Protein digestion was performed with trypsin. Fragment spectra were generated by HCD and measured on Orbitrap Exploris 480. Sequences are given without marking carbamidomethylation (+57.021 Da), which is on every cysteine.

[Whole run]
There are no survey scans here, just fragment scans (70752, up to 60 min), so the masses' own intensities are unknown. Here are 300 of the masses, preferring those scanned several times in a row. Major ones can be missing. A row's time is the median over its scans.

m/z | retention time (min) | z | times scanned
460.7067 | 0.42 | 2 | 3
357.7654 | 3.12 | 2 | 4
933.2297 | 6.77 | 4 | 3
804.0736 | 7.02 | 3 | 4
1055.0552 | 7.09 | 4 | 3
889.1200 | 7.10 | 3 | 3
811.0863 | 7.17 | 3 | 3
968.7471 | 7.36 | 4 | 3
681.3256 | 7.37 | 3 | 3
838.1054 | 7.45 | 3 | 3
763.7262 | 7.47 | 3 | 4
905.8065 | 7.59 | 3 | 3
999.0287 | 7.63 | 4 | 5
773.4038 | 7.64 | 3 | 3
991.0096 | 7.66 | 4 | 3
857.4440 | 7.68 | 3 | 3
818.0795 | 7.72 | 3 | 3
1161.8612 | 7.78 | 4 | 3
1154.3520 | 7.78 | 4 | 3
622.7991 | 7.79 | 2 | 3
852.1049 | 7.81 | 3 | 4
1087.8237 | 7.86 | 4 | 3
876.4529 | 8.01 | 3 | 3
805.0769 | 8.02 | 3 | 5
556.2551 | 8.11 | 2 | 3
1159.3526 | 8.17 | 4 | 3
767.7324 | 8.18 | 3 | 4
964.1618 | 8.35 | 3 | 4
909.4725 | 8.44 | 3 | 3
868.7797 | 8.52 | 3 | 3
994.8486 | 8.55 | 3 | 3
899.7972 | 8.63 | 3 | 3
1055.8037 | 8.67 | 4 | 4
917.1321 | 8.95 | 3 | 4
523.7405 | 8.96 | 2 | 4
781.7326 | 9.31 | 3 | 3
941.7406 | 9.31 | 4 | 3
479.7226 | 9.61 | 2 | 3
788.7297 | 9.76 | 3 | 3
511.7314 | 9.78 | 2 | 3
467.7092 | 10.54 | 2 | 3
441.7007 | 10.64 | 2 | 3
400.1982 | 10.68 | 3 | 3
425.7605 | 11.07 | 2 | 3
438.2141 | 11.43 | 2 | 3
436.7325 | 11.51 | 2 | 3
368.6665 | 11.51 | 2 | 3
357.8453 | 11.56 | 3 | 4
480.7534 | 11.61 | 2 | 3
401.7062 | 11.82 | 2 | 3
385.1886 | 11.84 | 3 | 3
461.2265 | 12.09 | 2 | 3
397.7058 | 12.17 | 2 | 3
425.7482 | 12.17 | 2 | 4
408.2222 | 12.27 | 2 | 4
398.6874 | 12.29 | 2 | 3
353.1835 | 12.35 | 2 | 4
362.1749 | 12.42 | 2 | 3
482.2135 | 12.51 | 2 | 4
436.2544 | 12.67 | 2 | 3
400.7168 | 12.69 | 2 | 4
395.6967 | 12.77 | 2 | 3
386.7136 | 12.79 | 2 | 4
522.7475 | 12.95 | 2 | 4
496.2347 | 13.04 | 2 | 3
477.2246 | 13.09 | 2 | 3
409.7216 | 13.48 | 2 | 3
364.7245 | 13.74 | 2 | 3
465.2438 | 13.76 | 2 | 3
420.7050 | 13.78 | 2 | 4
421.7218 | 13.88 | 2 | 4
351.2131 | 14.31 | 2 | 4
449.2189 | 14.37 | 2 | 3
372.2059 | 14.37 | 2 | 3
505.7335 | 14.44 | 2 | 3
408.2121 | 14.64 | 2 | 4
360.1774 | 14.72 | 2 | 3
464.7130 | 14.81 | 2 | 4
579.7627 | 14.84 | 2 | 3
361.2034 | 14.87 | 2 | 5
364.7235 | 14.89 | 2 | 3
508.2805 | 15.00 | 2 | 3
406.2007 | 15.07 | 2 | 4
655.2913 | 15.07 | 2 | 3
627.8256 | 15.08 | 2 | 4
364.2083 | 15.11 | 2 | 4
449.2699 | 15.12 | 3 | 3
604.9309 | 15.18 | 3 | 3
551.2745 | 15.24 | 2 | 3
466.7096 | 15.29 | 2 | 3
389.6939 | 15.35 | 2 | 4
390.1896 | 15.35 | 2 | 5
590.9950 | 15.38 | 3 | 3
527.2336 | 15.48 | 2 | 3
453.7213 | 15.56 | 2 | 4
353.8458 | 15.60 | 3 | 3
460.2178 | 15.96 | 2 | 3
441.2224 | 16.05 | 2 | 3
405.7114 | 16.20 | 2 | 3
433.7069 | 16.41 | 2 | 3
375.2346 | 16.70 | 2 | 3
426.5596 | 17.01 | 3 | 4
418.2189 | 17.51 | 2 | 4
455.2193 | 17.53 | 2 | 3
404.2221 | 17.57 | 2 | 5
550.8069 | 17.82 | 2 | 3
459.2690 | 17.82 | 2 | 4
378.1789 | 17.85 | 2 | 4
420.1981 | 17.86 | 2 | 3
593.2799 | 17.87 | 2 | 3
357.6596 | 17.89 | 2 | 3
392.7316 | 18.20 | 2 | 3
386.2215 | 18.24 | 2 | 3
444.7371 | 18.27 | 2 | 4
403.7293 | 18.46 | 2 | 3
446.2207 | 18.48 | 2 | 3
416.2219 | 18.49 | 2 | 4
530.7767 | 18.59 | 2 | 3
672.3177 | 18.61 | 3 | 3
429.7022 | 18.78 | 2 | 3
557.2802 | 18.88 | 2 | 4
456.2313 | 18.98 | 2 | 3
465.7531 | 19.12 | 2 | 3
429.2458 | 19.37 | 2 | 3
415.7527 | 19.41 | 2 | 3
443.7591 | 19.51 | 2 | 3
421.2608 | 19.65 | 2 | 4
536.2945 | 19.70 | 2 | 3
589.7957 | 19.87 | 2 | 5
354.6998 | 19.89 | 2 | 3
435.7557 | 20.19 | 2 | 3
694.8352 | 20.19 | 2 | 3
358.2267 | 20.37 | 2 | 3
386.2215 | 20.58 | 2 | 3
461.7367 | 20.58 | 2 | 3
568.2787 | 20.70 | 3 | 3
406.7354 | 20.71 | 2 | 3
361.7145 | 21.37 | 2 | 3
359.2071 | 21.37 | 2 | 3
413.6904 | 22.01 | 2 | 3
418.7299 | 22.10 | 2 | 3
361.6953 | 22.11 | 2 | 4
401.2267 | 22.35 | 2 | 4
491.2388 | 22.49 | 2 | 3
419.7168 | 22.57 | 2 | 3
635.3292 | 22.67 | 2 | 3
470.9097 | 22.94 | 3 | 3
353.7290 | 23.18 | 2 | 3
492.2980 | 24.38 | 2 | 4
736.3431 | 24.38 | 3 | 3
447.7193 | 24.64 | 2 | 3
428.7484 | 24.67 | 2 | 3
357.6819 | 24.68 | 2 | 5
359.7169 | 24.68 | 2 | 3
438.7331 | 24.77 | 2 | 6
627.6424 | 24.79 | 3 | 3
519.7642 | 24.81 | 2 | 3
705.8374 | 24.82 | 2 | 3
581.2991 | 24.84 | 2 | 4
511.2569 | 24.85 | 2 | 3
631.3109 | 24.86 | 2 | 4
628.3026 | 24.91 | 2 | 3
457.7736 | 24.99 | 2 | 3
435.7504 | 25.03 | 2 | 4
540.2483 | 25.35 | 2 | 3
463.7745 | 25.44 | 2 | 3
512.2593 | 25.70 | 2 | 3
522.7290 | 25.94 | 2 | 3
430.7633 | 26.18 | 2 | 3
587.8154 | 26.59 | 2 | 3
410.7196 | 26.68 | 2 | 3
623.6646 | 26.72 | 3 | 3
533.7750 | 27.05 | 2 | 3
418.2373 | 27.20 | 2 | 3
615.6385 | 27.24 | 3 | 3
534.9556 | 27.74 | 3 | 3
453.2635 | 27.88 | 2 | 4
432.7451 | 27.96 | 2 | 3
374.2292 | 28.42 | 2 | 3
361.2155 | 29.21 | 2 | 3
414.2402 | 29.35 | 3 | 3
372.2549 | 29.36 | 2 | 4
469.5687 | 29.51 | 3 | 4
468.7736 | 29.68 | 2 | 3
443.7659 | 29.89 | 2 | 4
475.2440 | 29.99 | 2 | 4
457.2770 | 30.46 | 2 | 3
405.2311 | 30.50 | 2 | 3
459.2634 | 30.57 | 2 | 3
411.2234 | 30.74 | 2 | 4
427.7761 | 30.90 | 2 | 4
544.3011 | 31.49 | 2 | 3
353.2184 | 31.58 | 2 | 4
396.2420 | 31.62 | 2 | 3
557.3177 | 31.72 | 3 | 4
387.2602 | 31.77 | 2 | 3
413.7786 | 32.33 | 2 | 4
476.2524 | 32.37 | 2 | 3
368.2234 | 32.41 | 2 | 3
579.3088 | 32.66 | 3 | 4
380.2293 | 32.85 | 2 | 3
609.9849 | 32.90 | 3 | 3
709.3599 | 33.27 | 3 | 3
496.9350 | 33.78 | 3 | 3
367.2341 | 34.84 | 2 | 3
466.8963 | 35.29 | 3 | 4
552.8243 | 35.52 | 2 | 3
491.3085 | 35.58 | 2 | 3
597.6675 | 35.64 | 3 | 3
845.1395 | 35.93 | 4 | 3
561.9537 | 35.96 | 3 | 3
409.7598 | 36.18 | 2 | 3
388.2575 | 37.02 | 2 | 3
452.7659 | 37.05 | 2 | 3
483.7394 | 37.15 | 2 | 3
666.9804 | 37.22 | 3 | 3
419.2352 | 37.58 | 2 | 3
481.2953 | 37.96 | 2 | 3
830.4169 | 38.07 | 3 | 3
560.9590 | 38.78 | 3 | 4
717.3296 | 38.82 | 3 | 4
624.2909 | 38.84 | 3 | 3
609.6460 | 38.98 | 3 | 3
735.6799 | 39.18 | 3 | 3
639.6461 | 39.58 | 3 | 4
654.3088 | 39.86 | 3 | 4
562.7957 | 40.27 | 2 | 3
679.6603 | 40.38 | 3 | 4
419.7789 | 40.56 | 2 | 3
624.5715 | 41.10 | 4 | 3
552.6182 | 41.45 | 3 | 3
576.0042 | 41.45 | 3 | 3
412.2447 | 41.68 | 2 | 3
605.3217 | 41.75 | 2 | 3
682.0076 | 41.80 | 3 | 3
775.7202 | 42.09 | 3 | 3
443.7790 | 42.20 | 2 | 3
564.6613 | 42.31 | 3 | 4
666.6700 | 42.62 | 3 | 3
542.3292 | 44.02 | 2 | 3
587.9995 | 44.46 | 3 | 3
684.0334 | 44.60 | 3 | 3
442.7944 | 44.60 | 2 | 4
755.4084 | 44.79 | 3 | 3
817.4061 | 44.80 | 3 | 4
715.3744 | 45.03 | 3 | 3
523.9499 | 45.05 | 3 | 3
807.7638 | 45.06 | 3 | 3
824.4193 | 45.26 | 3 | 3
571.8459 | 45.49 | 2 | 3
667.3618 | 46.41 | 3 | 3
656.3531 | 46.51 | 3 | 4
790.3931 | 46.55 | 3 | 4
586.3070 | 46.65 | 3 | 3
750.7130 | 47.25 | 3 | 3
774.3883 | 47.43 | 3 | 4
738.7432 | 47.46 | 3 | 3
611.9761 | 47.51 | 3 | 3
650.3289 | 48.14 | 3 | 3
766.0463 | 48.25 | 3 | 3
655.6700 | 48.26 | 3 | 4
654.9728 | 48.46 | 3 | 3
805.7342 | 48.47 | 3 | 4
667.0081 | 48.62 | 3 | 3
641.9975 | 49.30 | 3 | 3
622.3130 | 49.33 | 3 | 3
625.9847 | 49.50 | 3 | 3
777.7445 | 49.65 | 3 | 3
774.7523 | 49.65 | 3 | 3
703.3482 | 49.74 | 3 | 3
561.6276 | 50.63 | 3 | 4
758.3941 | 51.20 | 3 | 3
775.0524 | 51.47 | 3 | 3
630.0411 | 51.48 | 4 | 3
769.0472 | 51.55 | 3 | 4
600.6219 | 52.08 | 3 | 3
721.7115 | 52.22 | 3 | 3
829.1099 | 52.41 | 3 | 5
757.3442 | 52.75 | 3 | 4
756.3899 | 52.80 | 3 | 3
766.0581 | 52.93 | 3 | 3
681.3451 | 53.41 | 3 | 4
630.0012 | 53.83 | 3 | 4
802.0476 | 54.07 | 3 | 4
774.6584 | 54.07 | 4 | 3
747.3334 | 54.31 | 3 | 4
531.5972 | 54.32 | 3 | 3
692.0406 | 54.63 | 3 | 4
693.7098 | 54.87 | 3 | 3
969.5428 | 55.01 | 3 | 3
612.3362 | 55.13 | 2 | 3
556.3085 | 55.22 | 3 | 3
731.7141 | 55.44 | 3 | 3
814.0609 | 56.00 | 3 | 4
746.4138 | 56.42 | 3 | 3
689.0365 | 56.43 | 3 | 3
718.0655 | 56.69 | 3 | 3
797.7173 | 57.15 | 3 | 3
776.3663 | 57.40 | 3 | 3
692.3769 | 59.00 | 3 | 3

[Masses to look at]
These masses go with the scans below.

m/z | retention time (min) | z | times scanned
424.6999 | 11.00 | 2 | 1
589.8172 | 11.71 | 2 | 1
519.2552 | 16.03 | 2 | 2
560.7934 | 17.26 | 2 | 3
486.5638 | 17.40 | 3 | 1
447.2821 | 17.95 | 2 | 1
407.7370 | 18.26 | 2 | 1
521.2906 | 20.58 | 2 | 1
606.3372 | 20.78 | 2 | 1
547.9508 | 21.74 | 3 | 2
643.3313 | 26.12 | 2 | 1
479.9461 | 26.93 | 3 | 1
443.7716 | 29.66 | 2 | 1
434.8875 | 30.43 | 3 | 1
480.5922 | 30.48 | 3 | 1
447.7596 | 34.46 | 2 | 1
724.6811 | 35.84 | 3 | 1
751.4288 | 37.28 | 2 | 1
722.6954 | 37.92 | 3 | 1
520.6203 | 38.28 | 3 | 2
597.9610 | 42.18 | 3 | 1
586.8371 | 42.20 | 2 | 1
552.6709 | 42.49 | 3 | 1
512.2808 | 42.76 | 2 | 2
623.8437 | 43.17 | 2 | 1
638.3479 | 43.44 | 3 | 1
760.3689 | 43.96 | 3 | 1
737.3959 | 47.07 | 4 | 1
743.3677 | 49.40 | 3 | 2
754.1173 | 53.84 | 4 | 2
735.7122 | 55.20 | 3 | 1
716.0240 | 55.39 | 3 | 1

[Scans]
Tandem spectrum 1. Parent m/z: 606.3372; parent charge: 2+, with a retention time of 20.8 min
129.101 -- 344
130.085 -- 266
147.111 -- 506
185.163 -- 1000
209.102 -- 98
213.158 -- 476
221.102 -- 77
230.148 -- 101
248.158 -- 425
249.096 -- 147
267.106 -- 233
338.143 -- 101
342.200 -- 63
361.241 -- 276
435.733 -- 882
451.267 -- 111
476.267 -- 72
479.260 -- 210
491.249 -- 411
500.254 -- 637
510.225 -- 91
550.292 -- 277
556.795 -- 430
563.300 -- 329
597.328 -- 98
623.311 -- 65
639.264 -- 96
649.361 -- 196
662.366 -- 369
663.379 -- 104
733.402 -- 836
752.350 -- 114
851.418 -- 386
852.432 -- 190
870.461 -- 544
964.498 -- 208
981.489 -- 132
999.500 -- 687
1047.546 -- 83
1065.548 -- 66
Best hit: VIEHAVSDLTK
Confidence: 99%
Fragment annotation: a2 (185.163) | y8^2 (435.733) | y7 (733.402) | y9 (999.500) | y9^2 (500.254) | y8 (870.461) | y1 (147.111) | b2 (213.158) | y10^2 (556.795) | y2 (248.158) | y9-H2O^2 (491.249) | b8 (851.418) | y6 (662.366) | y1-H2O (129.101) | y5 (563.300) | b5 (550.292) | y3 (361.241) | y1-NH3 (130.085) | internal EH (267.106) | b4 (479.260) | b9 (964.498) | b6 (649.361) | internal EH-H2O (249.096) | y9-H2O (981.489) | internal EHA (338.143) | y2-H2O (230.148) | parent-H2O^2 (597.328) | internal HA (209.102) | b10-H2O (1047.546) | y4 (476.267) | b10 (1065.548) | b3 (342.200)

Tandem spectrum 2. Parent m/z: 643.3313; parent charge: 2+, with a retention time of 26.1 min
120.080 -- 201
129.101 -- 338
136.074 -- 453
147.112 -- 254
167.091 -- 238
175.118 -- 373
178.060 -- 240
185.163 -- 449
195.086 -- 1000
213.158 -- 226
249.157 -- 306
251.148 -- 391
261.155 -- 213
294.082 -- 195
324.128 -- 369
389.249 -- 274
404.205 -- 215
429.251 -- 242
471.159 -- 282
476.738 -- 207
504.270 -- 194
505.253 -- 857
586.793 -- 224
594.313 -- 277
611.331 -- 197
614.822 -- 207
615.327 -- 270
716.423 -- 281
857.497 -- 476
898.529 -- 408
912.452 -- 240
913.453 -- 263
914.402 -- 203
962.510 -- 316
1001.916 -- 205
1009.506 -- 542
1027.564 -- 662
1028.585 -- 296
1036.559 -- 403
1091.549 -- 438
Best hit: GHEM[Oxidation]VVIDTLR
Confidence: 99%
Fragment annotation: b2 (195.086) | y9-CH4SO (1027.564) | y9 (1091.549) | y8-CH4SO (898.529) | y1 (175.118) | b3 (324.128) | y8 (962.510) | b4 (471.159) | y6 (716.423) | y3 (389.249) | y10^2 M+1 (615.327) | a2 (167.091) | y10^2 (614.822) | parent-CH4SO^2 (611.331) | y4 (504.270)

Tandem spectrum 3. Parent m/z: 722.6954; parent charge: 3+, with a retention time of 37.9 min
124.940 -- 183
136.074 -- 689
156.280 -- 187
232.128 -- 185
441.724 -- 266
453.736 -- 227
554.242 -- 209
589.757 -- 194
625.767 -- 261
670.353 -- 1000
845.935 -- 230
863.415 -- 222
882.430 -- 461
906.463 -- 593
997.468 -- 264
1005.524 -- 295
Best hit: VLHVDLDNVYDPDPAQQAR via the M+1 peak
Confidence: 90%
Fragment annotation: y6 (670.353) | Imm-Y (136.074) | b8 (906.463) | y8 (882.430) | b9 (1005.524) | y8^2 (441.724) | y9 (997.468) | b8^2 (453.736)

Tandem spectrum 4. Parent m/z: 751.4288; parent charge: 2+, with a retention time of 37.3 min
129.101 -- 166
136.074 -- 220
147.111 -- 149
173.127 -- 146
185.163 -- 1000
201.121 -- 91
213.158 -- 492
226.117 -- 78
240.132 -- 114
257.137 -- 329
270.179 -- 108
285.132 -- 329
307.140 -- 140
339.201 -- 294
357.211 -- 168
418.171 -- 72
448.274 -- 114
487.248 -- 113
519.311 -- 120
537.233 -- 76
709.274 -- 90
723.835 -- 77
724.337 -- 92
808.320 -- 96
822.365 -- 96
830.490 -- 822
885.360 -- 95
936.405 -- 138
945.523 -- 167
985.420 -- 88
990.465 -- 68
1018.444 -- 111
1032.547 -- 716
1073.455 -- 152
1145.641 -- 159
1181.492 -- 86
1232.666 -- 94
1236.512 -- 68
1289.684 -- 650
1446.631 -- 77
Best hit: IVGSISDPTLASTLK
Confidence: 99%
Fragment annotation: a2 (185.163) | y8 (830.490) | y10 (1032.547) | y13 (1289.684) | b2 (213.158) | b4-H2O (339.201) | b4 (357.211) | y9 (945.523) | y1-H2O (129.101) | y11 (1145.641) | y1 (147.111) | internal SI-CO (173.127) | y5 (519.311) | y4 (448.274) | b3 (270.179) | y12 (1232.666) | internal SI (201.121)

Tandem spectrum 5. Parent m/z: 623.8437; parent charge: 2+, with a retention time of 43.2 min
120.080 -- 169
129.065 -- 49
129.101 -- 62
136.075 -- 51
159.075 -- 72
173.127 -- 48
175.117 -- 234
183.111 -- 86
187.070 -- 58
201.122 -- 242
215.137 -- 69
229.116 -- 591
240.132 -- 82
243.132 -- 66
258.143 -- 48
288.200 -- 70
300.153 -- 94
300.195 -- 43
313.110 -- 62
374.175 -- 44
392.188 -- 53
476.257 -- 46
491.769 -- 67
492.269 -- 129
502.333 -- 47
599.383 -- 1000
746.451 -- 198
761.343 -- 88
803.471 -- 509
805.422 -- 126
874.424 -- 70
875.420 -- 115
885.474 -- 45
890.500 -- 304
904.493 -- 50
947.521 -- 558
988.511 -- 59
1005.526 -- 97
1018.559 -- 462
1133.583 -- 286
Best hit: LDAGSGFPTLLR
Confidence: 99%
Fragment annotation: y5 (599.383) | b2 (229.116) | y9 (947.521) | y7 (803.471) | y10 (1018.559) | y8 (890.500) | y11 (1133.583) | a2 (201.122) | y1 (175.117) | y6 (746.451) | Imm-F (120.080) | b3 (300.153) | internal DA-CO (159.075) | y2 (288.200) | internal TL (215.137) | internal DA (187.070) | internal AG (129.065) | y4 (502.333)

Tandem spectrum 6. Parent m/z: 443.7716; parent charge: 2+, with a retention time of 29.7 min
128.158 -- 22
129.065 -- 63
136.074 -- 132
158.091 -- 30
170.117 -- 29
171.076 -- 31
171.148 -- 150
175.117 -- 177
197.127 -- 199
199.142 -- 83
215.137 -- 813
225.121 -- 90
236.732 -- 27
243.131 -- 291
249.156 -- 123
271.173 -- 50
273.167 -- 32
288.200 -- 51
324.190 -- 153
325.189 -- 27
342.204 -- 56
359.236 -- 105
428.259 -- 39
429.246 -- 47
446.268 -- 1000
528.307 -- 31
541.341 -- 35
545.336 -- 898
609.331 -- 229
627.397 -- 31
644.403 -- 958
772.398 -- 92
Best hit: EIVVSALR
Confidence: 99%
Fragment annotation: y4 (446.268) | y6 (644.403) | y5 (545.336) | a2 (215.137) | b2 (243.131) | y1 (175.117) | b3-H2O (324.190) | internal VV-CO (171.148) | y3 (359.236) | b2-H2O (225.121) | internal VV (199.142) | y2 (288.200) | y2-NH3 (271.173) | y4-NH3 (429.246) | y4-H2O (428.259) | y5^2 (273.167) | y1-NH3 (158.091)

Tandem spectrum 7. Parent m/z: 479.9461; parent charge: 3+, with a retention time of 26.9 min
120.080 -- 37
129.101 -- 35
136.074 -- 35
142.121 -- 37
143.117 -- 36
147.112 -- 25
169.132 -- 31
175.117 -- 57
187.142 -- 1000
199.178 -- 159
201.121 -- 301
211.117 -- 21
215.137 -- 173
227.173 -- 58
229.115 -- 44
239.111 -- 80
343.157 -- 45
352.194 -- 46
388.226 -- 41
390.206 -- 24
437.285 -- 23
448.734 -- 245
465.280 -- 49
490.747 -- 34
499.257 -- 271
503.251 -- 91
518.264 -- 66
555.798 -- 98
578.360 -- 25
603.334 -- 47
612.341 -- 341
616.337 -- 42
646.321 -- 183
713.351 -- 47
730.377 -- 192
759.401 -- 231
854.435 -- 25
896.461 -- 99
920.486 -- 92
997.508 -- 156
Best hit: TILITHLQQTNR
Confidence: 99%
Fragment annotation: a2 (187.142) | y10^2 (612.341) | y8^2 (499.257) | y7^2 (448.734) | y6 (759.401) | y5 (646.321) | b2 (215.137) | internal IL-CO (199.178) | y8 (997.508) | y7 (896.461) | y9^2 (555.798) | internal TH (239.111) | y4 (518.264) | internal IL (227.173) | y1 (175.117) | internal LITH (465.280) | y10-H2O^2 (603.334) | internal ITH (352.194) | y8-NH3^2 (490.747) | y3 (390.206) | internal TH-CO (211.117)

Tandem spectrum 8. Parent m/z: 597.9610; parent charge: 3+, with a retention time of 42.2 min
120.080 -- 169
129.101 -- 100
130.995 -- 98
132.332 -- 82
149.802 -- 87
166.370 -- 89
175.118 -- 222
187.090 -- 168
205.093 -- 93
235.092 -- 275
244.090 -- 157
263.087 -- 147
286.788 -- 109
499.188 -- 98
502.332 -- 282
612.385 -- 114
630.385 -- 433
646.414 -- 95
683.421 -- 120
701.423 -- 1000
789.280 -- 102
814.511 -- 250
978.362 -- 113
Best hit: MMAESGGADQIAQTLIR
Confidence: 90%
Fragment annotation: y6 (701.423) | y5 (630.385) | y4 (502.332) | a2 (235.092) | y7 (814.511) | y1 (175.118) | internal DQ (244.090) | b2 (263.087) | y6-H2O (683.421) | y5-H2O (612.385) | b10 (978.362)

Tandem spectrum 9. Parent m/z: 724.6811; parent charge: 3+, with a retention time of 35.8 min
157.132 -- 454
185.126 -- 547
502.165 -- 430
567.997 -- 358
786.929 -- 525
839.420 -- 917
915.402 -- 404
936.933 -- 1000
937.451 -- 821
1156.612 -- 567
Best hit: IADPEHDHTGFLTEYVATR
Confidence: 75%
Fragment annotation: y16^2 (936.933) | y7 (839.420) | y10 (1156.612) | b2 (185.126) | a2 (157.132) | b8 (915.402)

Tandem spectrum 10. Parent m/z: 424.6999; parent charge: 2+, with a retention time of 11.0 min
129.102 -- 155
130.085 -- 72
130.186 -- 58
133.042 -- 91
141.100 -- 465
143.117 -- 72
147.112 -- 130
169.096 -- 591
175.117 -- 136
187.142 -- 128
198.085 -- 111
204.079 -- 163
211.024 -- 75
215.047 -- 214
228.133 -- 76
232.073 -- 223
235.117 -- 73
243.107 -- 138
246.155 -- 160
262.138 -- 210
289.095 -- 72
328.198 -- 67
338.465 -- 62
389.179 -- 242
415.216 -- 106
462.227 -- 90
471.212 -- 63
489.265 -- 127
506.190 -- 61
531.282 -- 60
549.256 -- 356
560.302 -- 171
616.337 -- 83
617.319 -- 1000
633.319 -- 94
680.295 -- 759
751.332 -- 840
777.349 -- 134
Best hit: ACGANLDK
Confidence: 99%
Fragment annotation: y6 (617.319) | y7^2 (389.179) | b2 (232.073) | y2 (262.138) | y5 (560.302) | a2 (204.079) | y1-H2O (129.102) | internal GAN (243.107) | y7 (777.349) | y1 (147.112) | y4 (489.265) | Imm-C(cam) (133.042) | b3 (289.095) | y1-NH3 (130.085)

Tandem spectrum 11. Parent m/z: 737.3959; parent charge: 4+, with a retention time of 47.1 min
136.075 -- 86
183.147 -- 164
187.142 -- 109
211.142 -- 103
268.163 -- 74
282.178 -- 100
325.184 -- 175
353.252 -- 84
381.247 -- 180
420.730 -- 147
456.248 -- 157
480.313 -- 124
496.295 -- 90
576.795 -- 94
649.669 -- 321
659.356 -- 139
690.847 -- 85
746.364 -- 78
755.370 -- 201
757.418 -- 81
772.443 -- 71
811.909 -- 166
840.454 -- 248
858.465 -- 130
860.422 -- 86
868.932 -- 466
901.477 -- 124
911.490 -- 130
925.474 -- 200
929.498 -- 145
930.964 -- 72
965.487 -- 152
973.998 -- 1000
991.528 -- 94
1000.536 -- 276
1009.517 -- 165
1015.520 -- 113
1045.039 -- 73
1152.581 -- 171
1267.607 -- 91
Best hit: VPAIVYGGTAAPLNIELDHNEIYHALR
Confidence: 95%
Fragment annotation: y16^2 (973.998) | y14^2 (868.932) | y16^3 (649.669) | b11 (1000.536) | b9-H2O (840.454) | y12^2 (755.370) | y15^2 (925.474) | b4 (381.247) | internal PLN (325.184) | y9 (1152.581) | y13^2 (811.909) | y17^2 (1009.517) | internal PL-CO (183.147) | y16-NH3^2 (965.487) | b10 (929.498) | y5 (659.356) | b9 (858.465) | b10-H2O (911.490) | b5 (480.313) | y7 (901.477) | y8 (1015.520) | internal PL (211.142) | internal PAI (282.178) | y9^2 (576.795) | y10 (1267.607) | y4 (496.295) | Imm-Y (136.075) | y14-NH3^2 (860.422) | y11^2 (690.847) | a4 (353.252) | b8 (757.418) | y12-H2O^2 (746.364) | b3 (268.163) | y18^2 (1045.039) | y6 (772.443)

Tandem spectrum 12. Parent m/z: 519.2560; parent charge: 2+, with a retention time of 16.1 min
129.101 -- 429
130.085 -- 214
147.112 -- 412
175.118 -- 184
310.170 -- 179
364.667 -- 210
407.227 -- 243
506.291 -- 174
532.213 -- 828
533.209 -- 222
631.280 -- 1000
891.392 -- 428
Best hit: MREDVPYK
Confidence: 98%
Fragment annotation: b5 (631.280) | b4 (532.213) | y1-H2O (129.101) | b7 (891.392) | y1 (147.112) | y3 (407.227) | y1-NH3 (130.085) | b6^2 (364.667) | y2 (310.170) | y4 (506.291)

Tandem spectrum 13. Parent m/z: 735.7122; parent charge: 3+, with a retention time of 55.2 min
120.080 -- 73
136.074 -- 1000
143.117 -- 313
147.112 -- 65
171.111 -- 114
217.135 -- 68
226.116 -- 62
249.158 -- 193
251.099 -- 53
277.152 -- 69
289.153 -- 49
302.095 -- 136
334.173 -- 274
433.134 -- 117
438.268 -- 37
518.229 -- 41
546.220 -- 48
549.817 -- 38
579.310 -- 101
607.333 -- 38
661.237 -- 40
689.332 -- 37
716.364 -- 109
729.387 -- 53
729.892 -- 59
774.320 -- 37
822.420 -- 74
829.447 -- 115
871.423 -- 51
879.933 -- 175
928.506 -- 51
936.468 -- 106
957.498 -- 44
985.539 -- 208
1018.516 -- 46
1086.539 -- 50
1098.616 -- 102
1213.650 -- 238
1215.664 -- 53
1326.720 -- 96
Best hit: GIYLN[Deamidated]GEMIDLGVLHGFVEK
Confidence: 99%
Fragment annotation: Imm-Y (136.074) | a2 (143.117) | b3 (334.173) | y11 (1213.650) | y9 (985.539) | internal IY-CO (249.158) | y16^2 (879.933) | internal N[Deamidated]GE (302.095) | internal N[Deamidated]GEM (433.134) | y7 (829.447) | b2 (171.111) | y6 (716.364) | y17^2 (936.468) | y10 (1098.616) | y5 (579.310) | y12 (1326.720) | y15^2 (822.420) | Imm-F (120.080) | internal IY (277.152) | y1 (147.112) | y13^2 M+1 (729.892) | y13^2 (729.387) | y8 (928.506) | y16-NH3^2 (871.423) | y10^2 (549.817) | y11^2 (607.333)

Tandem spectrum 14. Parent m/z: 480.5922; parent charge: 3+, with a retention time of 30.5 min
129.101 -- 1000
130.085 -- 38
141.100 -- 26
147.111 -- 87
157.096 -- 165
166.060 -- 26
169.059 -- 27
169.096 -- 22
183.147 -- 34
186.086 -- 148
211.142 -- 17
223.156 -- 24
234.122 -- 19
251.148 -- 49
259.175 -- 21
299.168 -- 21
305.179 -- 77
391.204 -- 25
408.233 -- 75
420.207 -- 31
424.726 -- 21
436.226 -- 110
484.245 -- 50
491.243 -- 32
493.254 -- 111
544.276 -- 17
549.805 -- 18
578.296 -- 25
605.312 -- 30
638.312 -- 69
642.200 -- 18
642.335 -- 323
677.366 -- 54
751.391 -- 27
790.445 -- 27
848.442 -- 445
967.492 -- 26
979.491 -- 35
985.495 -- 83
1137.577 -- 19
Best hit: GVGQIHPIFADSAK
Confidence: 99%
Fragment annotation: a2 (129.101) | y8 (848.442) | y12^2 (642.335) | b2 (157.096) | internal GQ (186.086) | y9^2 (493.254) | internal GQIH (436.226) | y1 (147.111) | y9 (985.495) | y3 (305.179) | y6 (638.312) | y9-H2O^2 (484.245) | internal IH (251.148) | y1-NH3 (130.085) | internal PI-CO (183.147) | y5 (491.243) | y4 (420.207) | y11-NH3^2 (605.312) | y7 (751.391) | y9-H2O (967.492) | internal GQI (299.168) | y8^2 (424.726) | internal PI (211.142)

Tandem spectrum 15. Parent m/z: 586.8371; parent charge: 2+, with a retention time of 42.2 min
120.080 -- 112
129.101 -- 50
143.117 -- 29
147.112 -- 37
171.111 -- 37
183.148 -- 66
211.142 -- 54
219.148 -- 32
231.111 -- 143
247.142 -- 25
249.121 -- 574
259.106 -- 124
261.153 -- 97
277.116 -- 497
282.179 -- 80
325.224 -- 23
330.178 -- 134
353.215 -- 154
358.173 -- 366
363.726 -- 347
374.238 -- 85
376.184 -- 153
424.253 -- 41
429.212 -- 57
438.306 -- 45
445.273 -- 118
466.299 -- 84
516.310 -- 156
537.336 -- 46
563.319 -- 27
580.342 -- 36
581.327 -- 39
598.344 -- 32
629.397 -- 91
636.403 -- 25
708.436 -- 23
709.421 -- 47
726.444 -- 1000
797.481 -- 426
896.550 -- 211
Best hit: EFVAPLAALNK
Confidence: 99%
Fragment annotation: y7 (726.444) | a2 (249.121) | b2 (277.116) | y8 (797.481) | b3-H2O (358.173) | y7^2 (363.726) | y9 (896.550) | y5 (516.310) | internal APLA (353.215) | b3 (376.184) | b2-H2O (259.106) | y4 (445.273) | Imm-F (120.080) | y2 (261.153) | y6 (629.397) | y3 (374.238) | internal PLAAL (466.299) | internal APL (282.179) | internal PL-CO (183.148) | b4-H2O (429.212) | internal PL (211.142) | y1-H2O (129.101) | y7-NH3 (709.421) | internal VA (171.111) | y1 (147.112) | internal PLAALN (580.342) | internal FV-CO (219.148) | internal VA-CO (143.117) | internal FV (247.142)

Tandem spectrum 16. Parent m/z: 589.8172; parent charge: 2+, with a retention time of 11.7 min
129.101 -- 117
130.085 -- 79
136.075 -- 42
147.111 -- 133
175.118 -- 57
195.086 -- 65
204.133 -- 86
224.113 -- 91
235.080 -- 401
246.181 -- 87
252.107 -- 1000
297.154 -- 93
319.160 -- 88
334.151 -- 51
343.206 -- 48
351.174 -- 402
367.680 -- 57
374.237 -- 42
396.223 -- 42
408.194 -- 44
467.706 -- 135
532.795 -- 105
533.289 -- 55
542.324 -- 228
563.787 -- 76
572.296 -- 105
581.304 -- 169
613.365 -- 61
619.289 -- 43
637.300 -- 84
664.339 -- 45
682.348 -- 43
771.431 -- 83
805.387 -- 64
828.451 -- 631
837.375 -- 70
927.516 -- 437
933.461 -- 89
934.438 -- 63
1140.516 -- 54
Best hit: NHVGGTAPAQVK
Confidence: 99%
Fragment annotation: b2 (252.107) | y9 (828.451) | y10 (927.516) | b3 (351.174) | b2-NH3 (235.080) | y5 (542.324) | parent-NH3^2 (581.304) | y1 (147.111) | y1-H2O (129.101) | y11^2 (532.795) | internal PAQ (297.154) | a2 (224.113) | b10 (933.461) | b7^2 (319.160) | y2 (246.181) | b7 (637.300) | y8 (771.431) | y1-NH3 (130.085) | b9 (805.387) | y6 (613.365) | b8^2 (367.680) | b3-NH3 (334.151) | b4 (408.194) | b7-H2O (619.289) | internal PAQV (396.223) | y3 (374.237)

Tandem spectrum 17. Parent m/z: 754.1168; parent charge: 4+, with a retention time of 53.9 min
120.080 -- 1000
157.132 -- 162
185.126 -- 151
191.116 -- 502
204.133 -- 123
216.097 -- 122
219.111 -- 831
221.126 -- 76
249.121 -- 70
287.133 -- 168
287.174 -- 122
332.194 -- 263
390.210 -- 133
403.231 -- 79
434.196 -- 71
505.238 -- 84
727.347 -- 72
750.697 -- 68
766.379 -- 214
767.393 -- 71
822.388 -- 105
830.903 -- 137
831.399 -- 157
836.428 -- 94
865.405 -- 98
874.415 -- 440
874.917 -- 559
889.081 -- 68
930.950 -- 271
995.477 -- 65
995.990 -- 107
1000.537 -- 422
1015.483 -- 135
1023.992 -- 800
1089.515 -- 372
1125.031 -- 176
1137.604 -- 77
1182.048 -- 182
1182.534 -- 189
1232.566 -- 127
Best hit: FALAFTNAMGEISEAEGHHPGLLTEWGK
Confidence: 99%
Fragment annotation: Imm-F (120.080) | b2 (219.111) | y19^2 (1023.992) | y16^2 M+1 (874.917) | a2 (191.116) | y16^2 (874.415) | y9 (1000.537) | y20^2 (1089.515) | y17^2 (930.950) | b3 (332.194) | y14^2 (766.379) | y22^2 (1182.048) | y21^2 (1125.031) | internal TNA (287.133) | internal AL-CO (157.132) | y15^2 M+1 (831.399) | internal AL (185.126) | y15^2 (830.903) | y19-NH3^2 (1015.483) | y3 (390.210) | y23^2 (1232.566) | y2 (204.133) | internal TN (216.097) | y15-NH3^2 (822.388) | y16-H2O^2 (865.405) | b8 (836.428) | b4 (403.231) | y10 (1137.604) | internal FT-CO (221.126) | internal AFTN (434.196) | internal FT (249.121) | y18^2 (995.477)

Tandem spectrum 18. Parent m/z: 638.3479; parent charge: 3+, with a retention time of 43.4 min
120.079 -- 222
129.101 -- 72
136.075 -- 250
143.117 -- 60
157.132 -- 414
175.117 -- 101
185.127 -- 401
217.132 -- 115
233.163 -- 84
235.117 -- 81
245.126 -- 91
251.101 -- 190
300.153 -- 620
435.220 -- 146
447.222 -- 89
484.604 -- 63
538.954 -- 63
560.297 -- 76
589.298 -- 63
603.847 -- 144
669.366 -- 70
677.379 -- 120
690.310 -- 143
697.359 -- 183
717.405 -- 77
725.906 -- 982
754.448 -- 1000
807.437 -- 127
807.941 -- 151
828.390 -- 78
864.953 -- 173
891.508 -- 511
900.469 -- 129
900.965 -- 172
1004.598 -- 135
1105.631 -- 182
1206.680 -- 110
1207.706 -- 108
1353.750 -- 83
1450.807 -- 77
Best hit: IADYPFTTLHPNLGVVR
Confidence: 99%
Fragment annotation: y7 (754.448) | y13^2 (725.906) | b3 (300.153) | y8 (891.508) | a2 (157.132) | b2 (185.127) | Imm-Y (136.075) | Imm-F (120.079) | internal PFTTLH (697.359) | y10 (1105.631) | y15^2 (864.953) | y16^2 M+1 (900.965) | y14^2 M+1 (807.941) | y11^2 (603.847) | y9 (1004.598) | y16^2 (900.469) | y14^2 (807.437) | y12^2 (677.379) | internal PF-CO (217.132) | y11 (1206.680) | y1 (175.117) | internal PF (245.126) | internal PFTT (447.222) | y12 (1353.750) | internal HP (235.117) | y13 (1450.807)

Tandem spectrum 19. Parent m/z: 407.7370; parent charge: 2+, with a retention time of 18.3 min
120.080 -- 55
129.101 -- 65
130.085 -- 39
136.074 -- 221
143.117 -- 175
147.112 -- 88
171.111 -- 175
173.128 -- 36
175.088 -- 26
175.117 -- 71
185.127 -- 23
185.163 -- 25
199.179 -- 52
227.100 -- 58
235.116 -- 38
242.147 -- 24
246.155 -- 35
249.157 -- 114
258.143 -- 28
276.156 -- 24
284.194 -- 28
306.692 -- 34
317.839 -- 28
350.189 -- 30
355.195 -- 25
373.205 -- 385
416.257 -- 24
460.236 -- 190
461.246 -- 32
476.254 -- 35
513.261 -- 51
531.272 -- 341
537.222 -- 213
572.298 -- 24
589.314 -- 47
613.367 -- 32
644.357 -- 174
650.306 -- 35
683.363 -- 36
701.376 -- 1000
Best hit: IGIASPEK
Confidence: 99%
Fragment annotation: y7 (701.376) | y3 (373.205) | y5 (531.272) | y4 (460.236) | a2 (143.117) | b2 (171.111) | y6 (644.357) | y1 (147.112) | y1-H2O (129.101) | internal PE (227.100) | y5-H2O (513.261) | y1-NH3 (130.085) | y7-H2O (683.363) | y2-H2O (258.143) | b3 (284.194) | y3-H2O (355.195) | y2 (276.156) | internal GIA (242.147) | internal IA (185.127)

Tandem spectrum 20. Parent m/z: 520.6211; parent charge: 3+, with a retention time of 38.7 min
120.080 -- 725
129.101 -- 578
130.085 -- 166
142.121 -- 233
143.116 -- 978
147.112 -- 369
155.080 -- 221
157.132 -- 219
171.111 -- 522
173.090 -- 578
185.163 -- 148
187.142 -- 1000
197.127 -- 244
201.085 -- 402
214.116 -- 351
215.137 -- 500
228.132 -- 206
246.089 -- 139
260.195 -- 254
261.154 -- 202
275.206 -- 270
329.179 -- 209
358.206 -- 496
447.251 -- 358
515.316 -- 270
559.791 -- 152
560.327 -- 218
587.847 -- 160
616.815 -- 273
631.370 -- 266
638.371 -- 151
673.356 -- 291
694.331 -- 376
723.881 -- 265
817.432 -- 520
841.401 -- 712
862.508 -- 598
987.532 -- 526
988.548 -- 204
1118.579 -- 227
Best hit: ITLNMGLGEAIGDKK
Confidence: 90%
Fragment annotation: a2 (187.142) | y1-H2O (129.101) | y10 (987.532) | y8 (817.432) | b2 (215.137) | y1 (147.112) | y4 (447.251) | y13^2 (673.356) | y12^2 (616.815) | y2 (275.206) | y6 (631.370) | y14^2 (723.881) | b2-H2O (197.127) | y11 (1118.579) | y5 (560.327) | internal TLN (329.179) | internal GLG (228.132) | y1-NH3 (130.085) | y11^2 (559.791)

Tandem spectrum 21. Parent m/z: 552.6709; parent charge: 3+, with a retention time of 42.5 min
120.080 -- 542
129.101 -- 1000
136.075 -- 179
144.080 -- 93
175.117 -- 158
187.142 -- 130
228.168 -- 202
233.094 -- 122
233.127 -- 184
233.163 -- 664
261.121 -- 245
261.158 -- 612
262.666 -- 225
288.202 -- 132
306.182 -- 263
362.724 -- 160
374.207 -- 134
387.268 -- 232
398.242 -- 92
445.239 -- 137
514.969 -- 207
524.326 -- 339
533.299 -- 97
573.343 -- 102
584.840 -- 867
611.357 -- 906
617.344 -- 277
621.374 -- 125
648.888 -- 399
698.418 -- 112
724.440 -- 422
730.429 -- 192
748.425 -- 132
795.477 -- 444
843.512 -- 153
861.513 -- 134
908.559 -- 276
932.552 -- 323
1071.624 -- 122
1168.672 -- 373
Best hit: LFVKPYLAISHVLR
Confidence: 99%
Fragment annotation: y5 (611.357) | y10^2 (584.840) | a2 (233.163) | b2 (261.158) | Imm-F (120.080) | y7 (795.477) | y6 (724.440) | y11^2 (648.888) | y10 (1168.672) | y4 (524.326) | b8 (932.552) | y8 (908.559) | y5^2 (306.182) | internal PY (261.121) | y3 (387.268) | y4^2 (262.666) | y13^3 (514.969) | internal VK (228.168) | b6-H2O (730.429) | internal PY-CO (233.127) | Imm-Y (136.075) | y6^2 (362.724) | y1 (175.117) | b7-H2O (843.512) | internal PYLA (445.239) | b7 (861.513) | internal PYL (374.207) | y2 (288.202) | y9 (1071.624) | y12^2 (698.418) | y7^2 (398.242)

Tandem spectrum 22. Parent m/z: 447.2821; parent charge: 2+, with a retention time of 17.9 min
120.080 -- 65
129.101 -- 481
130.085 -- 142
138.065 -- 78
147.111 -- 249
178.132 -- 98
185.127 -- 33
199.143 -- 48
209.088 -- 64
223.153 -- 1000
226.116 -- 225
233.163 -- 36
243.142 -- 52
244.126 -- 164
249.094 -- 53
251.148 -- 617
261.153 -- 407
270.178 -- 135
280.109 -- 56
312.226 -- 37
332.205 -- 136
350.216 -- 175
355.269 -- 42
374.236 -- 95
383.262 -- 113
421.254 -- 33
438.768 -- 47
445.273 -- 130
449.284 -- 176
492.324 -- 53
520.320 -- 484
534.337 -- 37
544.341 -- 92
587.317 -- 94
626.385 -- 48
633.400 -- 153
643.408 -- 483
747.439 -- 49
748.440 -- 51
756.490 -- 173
Best hit: HIVVAINK
Confidence: 99%
Fragment annotation: a2 (223.153) | b2 (251.148) | b5 (520.320) | y6 (643.408) | y1-H2O (129.101) | y2 (261.153) | y1 (147.111) | b4 (449.284) | b3 (350.216) | y7 (756.490) | y2-NH3 (244.126) | b6 (633.400) | y1-NH3 (130.085) | b3-H2O (332.205) | internal VVA (270.178) | y4 (445.273) | internal IVVA (383.262) | y3 (374.236) | y5 (544.341) | a5 (492.324) | y2-H2O (243.142) | b7 (747.439) | y6-NH3 (626.385) | internal VV (199.143) | parent-NH3^2 (438.768) | internal IVV (312.226) | internal AI (185.127)

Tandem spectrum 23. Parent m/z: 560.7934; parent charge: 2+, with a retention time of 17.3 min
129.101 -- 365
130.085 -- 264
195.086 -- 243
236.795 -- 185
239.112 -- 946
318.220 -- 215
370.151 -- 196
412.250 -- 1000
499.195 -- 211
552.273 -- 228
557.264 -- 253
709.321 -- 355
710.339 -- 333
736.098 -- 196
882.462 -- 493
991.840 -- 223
Best hit: THMEPLPPAK
Confidence: 90%
Fragment annotation: y4 (412.250) | b2 (239.112) | y8 (882.462) | y1-H2O (129.101) | b6 (709.321) | y1-NH3 (130.085) | parent-NH3^2 (552.273) | b4 (499.195) | b3 (370.151)

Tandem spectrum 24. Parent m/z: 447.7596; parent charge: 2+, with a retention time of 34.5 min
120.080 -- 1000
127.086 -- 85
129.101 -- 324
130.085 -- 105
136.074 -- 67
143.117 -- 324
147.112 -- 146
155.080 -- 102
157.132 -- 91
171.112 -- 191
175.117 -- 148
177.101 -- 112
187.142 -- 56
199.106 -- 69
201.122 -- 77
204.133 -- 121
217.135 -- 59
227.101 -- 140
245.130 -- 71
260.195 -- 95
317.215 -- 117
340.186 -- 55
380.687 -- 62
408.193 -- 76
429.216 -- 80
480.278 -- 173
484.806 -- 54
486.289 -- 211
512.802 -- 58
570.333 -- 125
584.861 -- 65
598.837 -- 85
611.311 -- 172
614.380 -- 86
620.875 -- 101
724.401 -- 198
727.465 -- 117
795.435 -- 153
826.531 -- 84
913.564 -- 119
Best hit: VAIMYLGK
Confidence: 99%
Fragment annotation: a2 (143.117) | y1-H2O (129.101) | y6 (724.401) | b2 (171.112) | y4 (480.278) | y7 (795.435) | y1 (147.112) | y2 (204.133) | y3 (317.215) | y1-NH3 (130.085) | internal IMY (408.193) | Imm-Y (136.074)
Probably co-isolated: FGPESVLKPELK [z=3] - y2 (260.195) | y4 (486.289) | y5 (614.380) | y6 (727.465) | y7 (826.531) | y8 (913.564)

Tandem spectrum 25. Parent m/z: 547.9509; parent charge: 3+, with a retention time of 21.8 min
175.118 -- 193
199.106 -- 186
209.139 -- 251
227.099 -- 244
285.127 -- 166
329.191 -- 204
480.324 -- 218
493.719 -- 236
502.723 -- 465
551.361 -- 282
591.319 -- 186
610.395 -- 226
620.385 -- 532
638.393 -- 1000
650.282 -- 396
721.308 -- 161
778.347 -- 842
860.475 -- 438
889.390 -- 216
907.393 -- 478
Best hit: IRPIASPEGASCVER
Confidence: 99%
Fragment annotation: b6 (638.393) | y7 (778.347) | b6-H2O (620.385) | y8 (907.393) | y9^2 (502.723) | y5 (650.282) | b5 (551.361) | internal PE (227.099) | y9-H2O^2 (493.719) | a6 (610.395) | b4 (480.324) | y8-H2O (889.390) | y1 (175.118) | internal PE-CO (199.106)

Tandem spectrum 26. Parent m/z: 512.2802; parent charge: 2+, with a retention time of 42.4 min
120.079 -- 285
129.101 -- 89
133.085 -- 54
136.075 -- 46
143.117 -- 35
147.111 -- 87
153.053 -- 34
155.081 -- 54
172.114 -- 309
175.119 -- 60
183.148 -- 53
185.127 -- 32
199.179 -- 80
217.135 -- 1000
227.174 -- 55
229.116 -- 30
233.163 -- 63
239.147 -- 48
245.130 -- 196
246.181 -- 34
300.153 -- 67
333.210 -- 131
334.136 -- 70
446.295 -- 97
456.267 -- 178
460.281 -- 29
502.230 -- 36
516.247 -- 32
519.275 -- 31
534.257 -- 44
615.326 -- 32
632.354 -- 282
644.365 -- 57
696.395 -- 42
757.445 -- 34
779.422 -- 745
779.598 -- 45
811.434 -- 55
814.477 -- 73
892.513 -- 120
Best hit: MLFGELSVK
Confidence: 99%
Fragment annotation: a2 (217.135) | y7 (779.422) | Imm-F (120.079) | y6 (632.354) | b2 (245.130) | y3 (333.210) | y8 (892.513) | y4 (446.295) | y1-H2O (129.101) | y1 (147.111) | internal FGE (334.136) | internal GEL (300.153) | y2 (246.181) | y6-NH3 (615.326)

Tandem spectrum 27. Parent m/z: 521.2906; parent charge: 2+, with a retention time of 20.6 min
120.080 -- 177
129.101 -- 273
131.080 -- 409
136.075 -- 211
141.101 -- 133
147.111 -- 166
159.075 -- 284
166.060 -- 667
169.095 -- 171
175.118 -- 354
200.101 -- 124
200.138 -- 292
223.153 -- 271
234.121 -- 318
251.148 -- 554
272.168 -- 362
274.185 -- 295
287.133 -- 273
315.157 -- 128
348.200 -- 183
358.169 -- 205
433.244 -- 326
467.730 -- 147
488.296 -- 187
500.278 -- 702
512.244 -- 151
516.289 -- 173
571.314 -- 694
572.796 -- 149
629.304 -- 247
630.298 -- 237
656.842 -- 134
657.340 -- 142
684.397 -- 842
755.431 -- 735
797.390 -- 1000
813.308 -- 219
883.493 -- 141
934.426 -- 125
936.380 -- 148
Best hit: SAQALGPE[Methyl]VR
Confidence: 35%
Fragment annotation: y6 (684.397) | y7 (755.431) | y5 (571.314) | a2 (131.080) | y1 (175.118) | y8-H2O^2 (433.244) | y2 (274.185) | b2 (159.075) | b3 (287.133) | b4 (358.169) | y8 (883.493)

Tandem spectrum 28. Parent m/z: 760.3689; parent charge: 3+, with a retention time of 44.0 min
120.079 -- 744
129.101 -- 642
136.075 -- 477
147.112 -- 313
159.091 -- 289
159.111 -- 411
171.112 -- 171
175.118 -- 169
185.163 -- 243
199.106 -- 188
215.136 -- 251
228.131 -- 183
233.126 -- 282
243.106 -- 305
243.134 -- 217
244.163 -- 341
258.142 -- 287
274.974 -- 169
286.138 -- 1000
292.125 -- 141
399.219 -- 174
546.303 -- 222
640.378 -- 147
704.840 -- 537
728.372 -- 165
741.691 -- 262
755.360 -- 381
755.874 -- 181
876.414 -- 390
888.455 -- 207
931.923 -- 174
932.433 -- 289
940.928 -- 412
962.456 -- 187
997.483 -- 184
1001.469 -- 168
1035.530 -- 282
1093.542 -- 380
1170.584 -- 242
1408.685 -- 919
Best hit: DGLLENQTPEFFQDVCK[Methyl]PK
Confidence: 80%
Alternatives: DGLLENQTPEFFQD[Methyl]VCKPK (10%)
Fragment annotation (top candidate): b3 (286.138) | y11 (1408.685) | Imm-F (120.079) | y1-H2O (129.101) | y11^2 (704.840) | y15^2 (940.928) | y14^2 (876.414) | y12^2 (755.360) | y2 (244.163) | y1 (147.112) | internal NQ (243.106) | y15-NH3^2 (932.433) | a3 (258.142) | y8 (1035.530) | internal LE-CO (215.136) | y4 (546.303) | internal LE (243.134) | y7 (888.455) | internal TP (199.106) | y16^2 (997.483) | y15-H2O^2 (931.923) | b4 (399.219) | internal GL (171.112)

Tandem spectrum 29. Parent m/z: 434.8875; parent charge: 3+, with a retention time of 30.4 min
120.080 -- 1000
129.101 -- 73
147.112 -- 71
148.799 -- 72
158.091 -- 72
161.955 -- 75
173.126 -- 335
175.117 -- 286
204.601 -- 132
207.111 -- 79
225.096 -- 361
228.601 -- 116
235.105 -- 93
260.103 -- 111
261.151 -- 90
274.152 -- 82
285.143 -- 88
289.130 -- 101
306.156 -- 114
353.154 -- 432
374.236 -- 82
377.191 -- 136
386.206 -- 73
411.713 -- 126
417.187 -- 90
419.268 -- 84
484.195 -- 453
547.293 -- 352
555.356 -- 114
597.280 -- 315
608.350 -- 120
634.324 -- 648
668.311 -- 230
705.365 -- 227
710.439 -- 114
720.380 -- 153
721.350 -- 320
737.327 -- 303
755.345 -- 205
Best hit: SHQMLATVGAMR via the M+1 peak
Confidence: 99%
Fragment annotation: y6 (634.324) | b4 (484.195) | b3 (353.154) | b2 (225.096) | b5 (597.280) | y1 (175.117) | b6 (668.311) | y7 (705.365) | y3 (377.191) | y2 (306.156) | internal QM (260.103) | y2-NH3 (289.130) | y4-NH3 (417.187) | y1-NH3 (158.091)

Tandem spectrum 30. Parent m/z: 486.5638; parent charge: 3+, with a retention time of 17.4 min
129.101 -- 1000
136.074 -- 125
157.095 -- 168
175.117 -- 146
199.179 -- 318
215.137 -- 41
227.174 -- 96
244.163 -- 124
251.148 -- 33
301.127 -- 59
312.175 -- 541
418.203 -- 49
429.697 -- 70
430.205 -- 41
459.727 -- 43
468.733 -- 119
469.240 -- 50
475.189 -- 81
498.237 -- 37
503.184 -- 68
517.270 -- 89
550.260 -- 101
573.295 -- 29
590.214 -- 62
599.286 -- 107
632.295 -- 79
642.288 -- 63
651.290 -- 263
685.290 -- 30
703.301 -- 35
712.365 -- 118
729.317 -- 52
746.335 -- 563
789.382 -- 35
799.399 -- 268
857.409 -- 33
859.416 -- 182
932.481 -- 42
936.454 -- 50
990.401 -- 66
Best hit: GVSDYHSLTADHR
Confidence: 99%
Fragment annotation: a2 (129.101) | y2 (312.175) | y7 (799.399) | y11^2 (651.290) | b2 (157.095) | y1 (175.117) | Imm-Y (136.074) | y8^2 (468.733) | y6 (712.365) | y5 (599.286) | y9^2 (550.260) | internal SDYH (503.184) | b12^2 (642.288) | internal YH (301.127) | y8 (936.454) | y8-H2O^2 (459.727) | internal LT (215.137) | y4 (498.237)

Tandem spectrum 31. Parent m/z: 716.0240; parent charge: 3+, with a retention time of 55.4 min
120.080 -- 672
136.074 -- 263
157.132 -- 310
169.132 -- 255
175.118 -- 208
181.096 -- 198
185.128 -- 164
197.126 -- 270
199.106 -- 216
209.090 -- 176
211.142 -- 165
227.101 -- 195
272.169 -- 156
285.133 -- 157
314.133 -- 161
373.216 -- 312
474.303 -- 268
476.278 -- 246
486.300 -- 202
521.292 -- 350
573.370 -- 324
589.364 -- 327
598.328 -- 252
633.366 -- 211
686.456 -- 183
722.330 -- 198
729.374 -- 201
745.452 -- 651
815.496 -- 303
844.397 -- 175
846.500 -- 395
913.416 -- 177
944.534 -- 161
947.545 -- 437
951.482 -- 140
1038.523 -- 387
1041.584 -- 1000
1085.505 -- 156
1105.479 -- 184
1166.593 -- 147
Best hit: HFLSLMDCTPEELVSVIR
Confidence: 99%
Fragment annotation: y9 (1041.584) | Imm-F (120.080) | y9^2 (521.292) | y5 (573.370) | y7 (815.496) | y4 (474.303) | b5 (598.328) | internal TP (199.106) | y1 (175.118) | b6 (729.374) | internal TP-H2O (181.096) | b9 (1105.479) | y6 (686.456) | b7 (844.397) | y8 (944.534) | b2 (285.133)
Probably co-isolated: EPPTDVTPTFLTTGVLSTLR [z=3] - b2 (227.101) | y4 (476.278) | y5 (589.364) | y7 (745.452) | y8 (846.500) | y9 (947.545) | b10 (1085.505)

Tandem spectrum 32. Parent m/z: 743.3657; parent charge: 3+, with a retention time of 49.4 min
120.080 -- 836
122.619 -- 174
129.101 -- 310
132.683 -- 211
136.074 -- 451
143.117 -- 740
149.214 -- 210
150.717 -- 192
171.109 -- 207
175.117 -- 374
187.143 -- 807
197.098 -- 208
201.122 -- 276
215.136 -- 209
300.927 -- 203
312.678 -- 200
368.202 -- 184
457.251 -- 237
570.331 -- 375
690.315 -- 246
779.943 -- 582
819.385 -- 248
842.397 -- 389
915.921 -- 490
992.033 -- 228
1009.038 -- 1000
Best hit: no peptide assigned

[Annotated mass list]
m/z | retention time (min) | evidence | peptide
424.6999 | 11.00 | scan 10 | ACGANLDK
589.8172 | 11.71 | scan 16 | NHVGGTAPAQVK
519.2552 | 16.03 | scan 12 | MREDVPYK
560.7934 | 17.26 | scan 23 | THMEPLPPAK
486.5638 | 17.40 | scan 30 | GVSDYHSLTADHR
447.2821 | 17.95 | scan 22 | HIVVAINK
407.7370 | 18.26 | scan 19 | IGIASPEK
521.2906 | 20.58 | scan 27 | SAQALGPE[Methyl]VR (only a guess)
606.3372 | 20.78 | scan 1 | VIEHAVSDLTK
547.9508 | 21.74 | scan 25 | IRPIASPEGASCVER
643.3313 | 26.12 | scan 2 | GHEM[Oxidation]VVIDTLR
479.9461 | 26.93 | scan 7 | TILITHLQQTNR
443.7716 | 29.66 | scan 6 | EIVVSALR
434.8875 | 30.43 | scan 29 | SHQMLATVGAMR via the M+1 peak
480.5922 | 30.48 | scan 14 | GVGQIHPIFADSAK
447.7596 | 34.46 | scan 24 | VAIMYLGK
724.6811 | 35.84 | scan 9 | IADPEHDHTGFLTEYVATR (uncertain)
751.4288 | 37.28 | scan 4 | IVGSISDPTLASTLK
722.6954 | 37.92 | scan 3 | VLHVDLDNVYDPDPAQQAR via the M+1 peak
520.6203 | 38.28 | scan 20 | ITLNMGLGEAIGDKK
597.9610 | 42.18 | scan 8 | MMAESGGADQIAQTLIR
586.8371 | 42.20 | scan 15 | EFVAPLAALNK
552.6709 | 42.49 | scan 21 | LFVKPYLAISHVLR
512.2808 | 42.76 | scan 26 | MLFGELSVK
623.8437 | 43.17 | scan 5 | LDAGSGFPTLLR
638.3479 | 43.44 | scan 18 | IADYPFTTLHPNLGVVR
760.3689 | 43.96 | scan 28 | DGLLENQTPEFFQDVCK[Methyl]PK (site uncertain)
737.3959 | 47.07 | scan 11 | VPAIVYGGTAAPLNIELDHNEIYHALR
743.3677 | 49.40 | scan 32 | no label
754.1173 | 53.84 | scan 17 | FALAFTNAMGEISEAEGHHPGLLTEWGK
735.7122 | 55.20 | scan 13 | GIYLN[Deamidated]GEMIDLGVLHGFVEK
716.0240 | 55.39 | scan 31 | HFLSLMDCTPEELVSVIR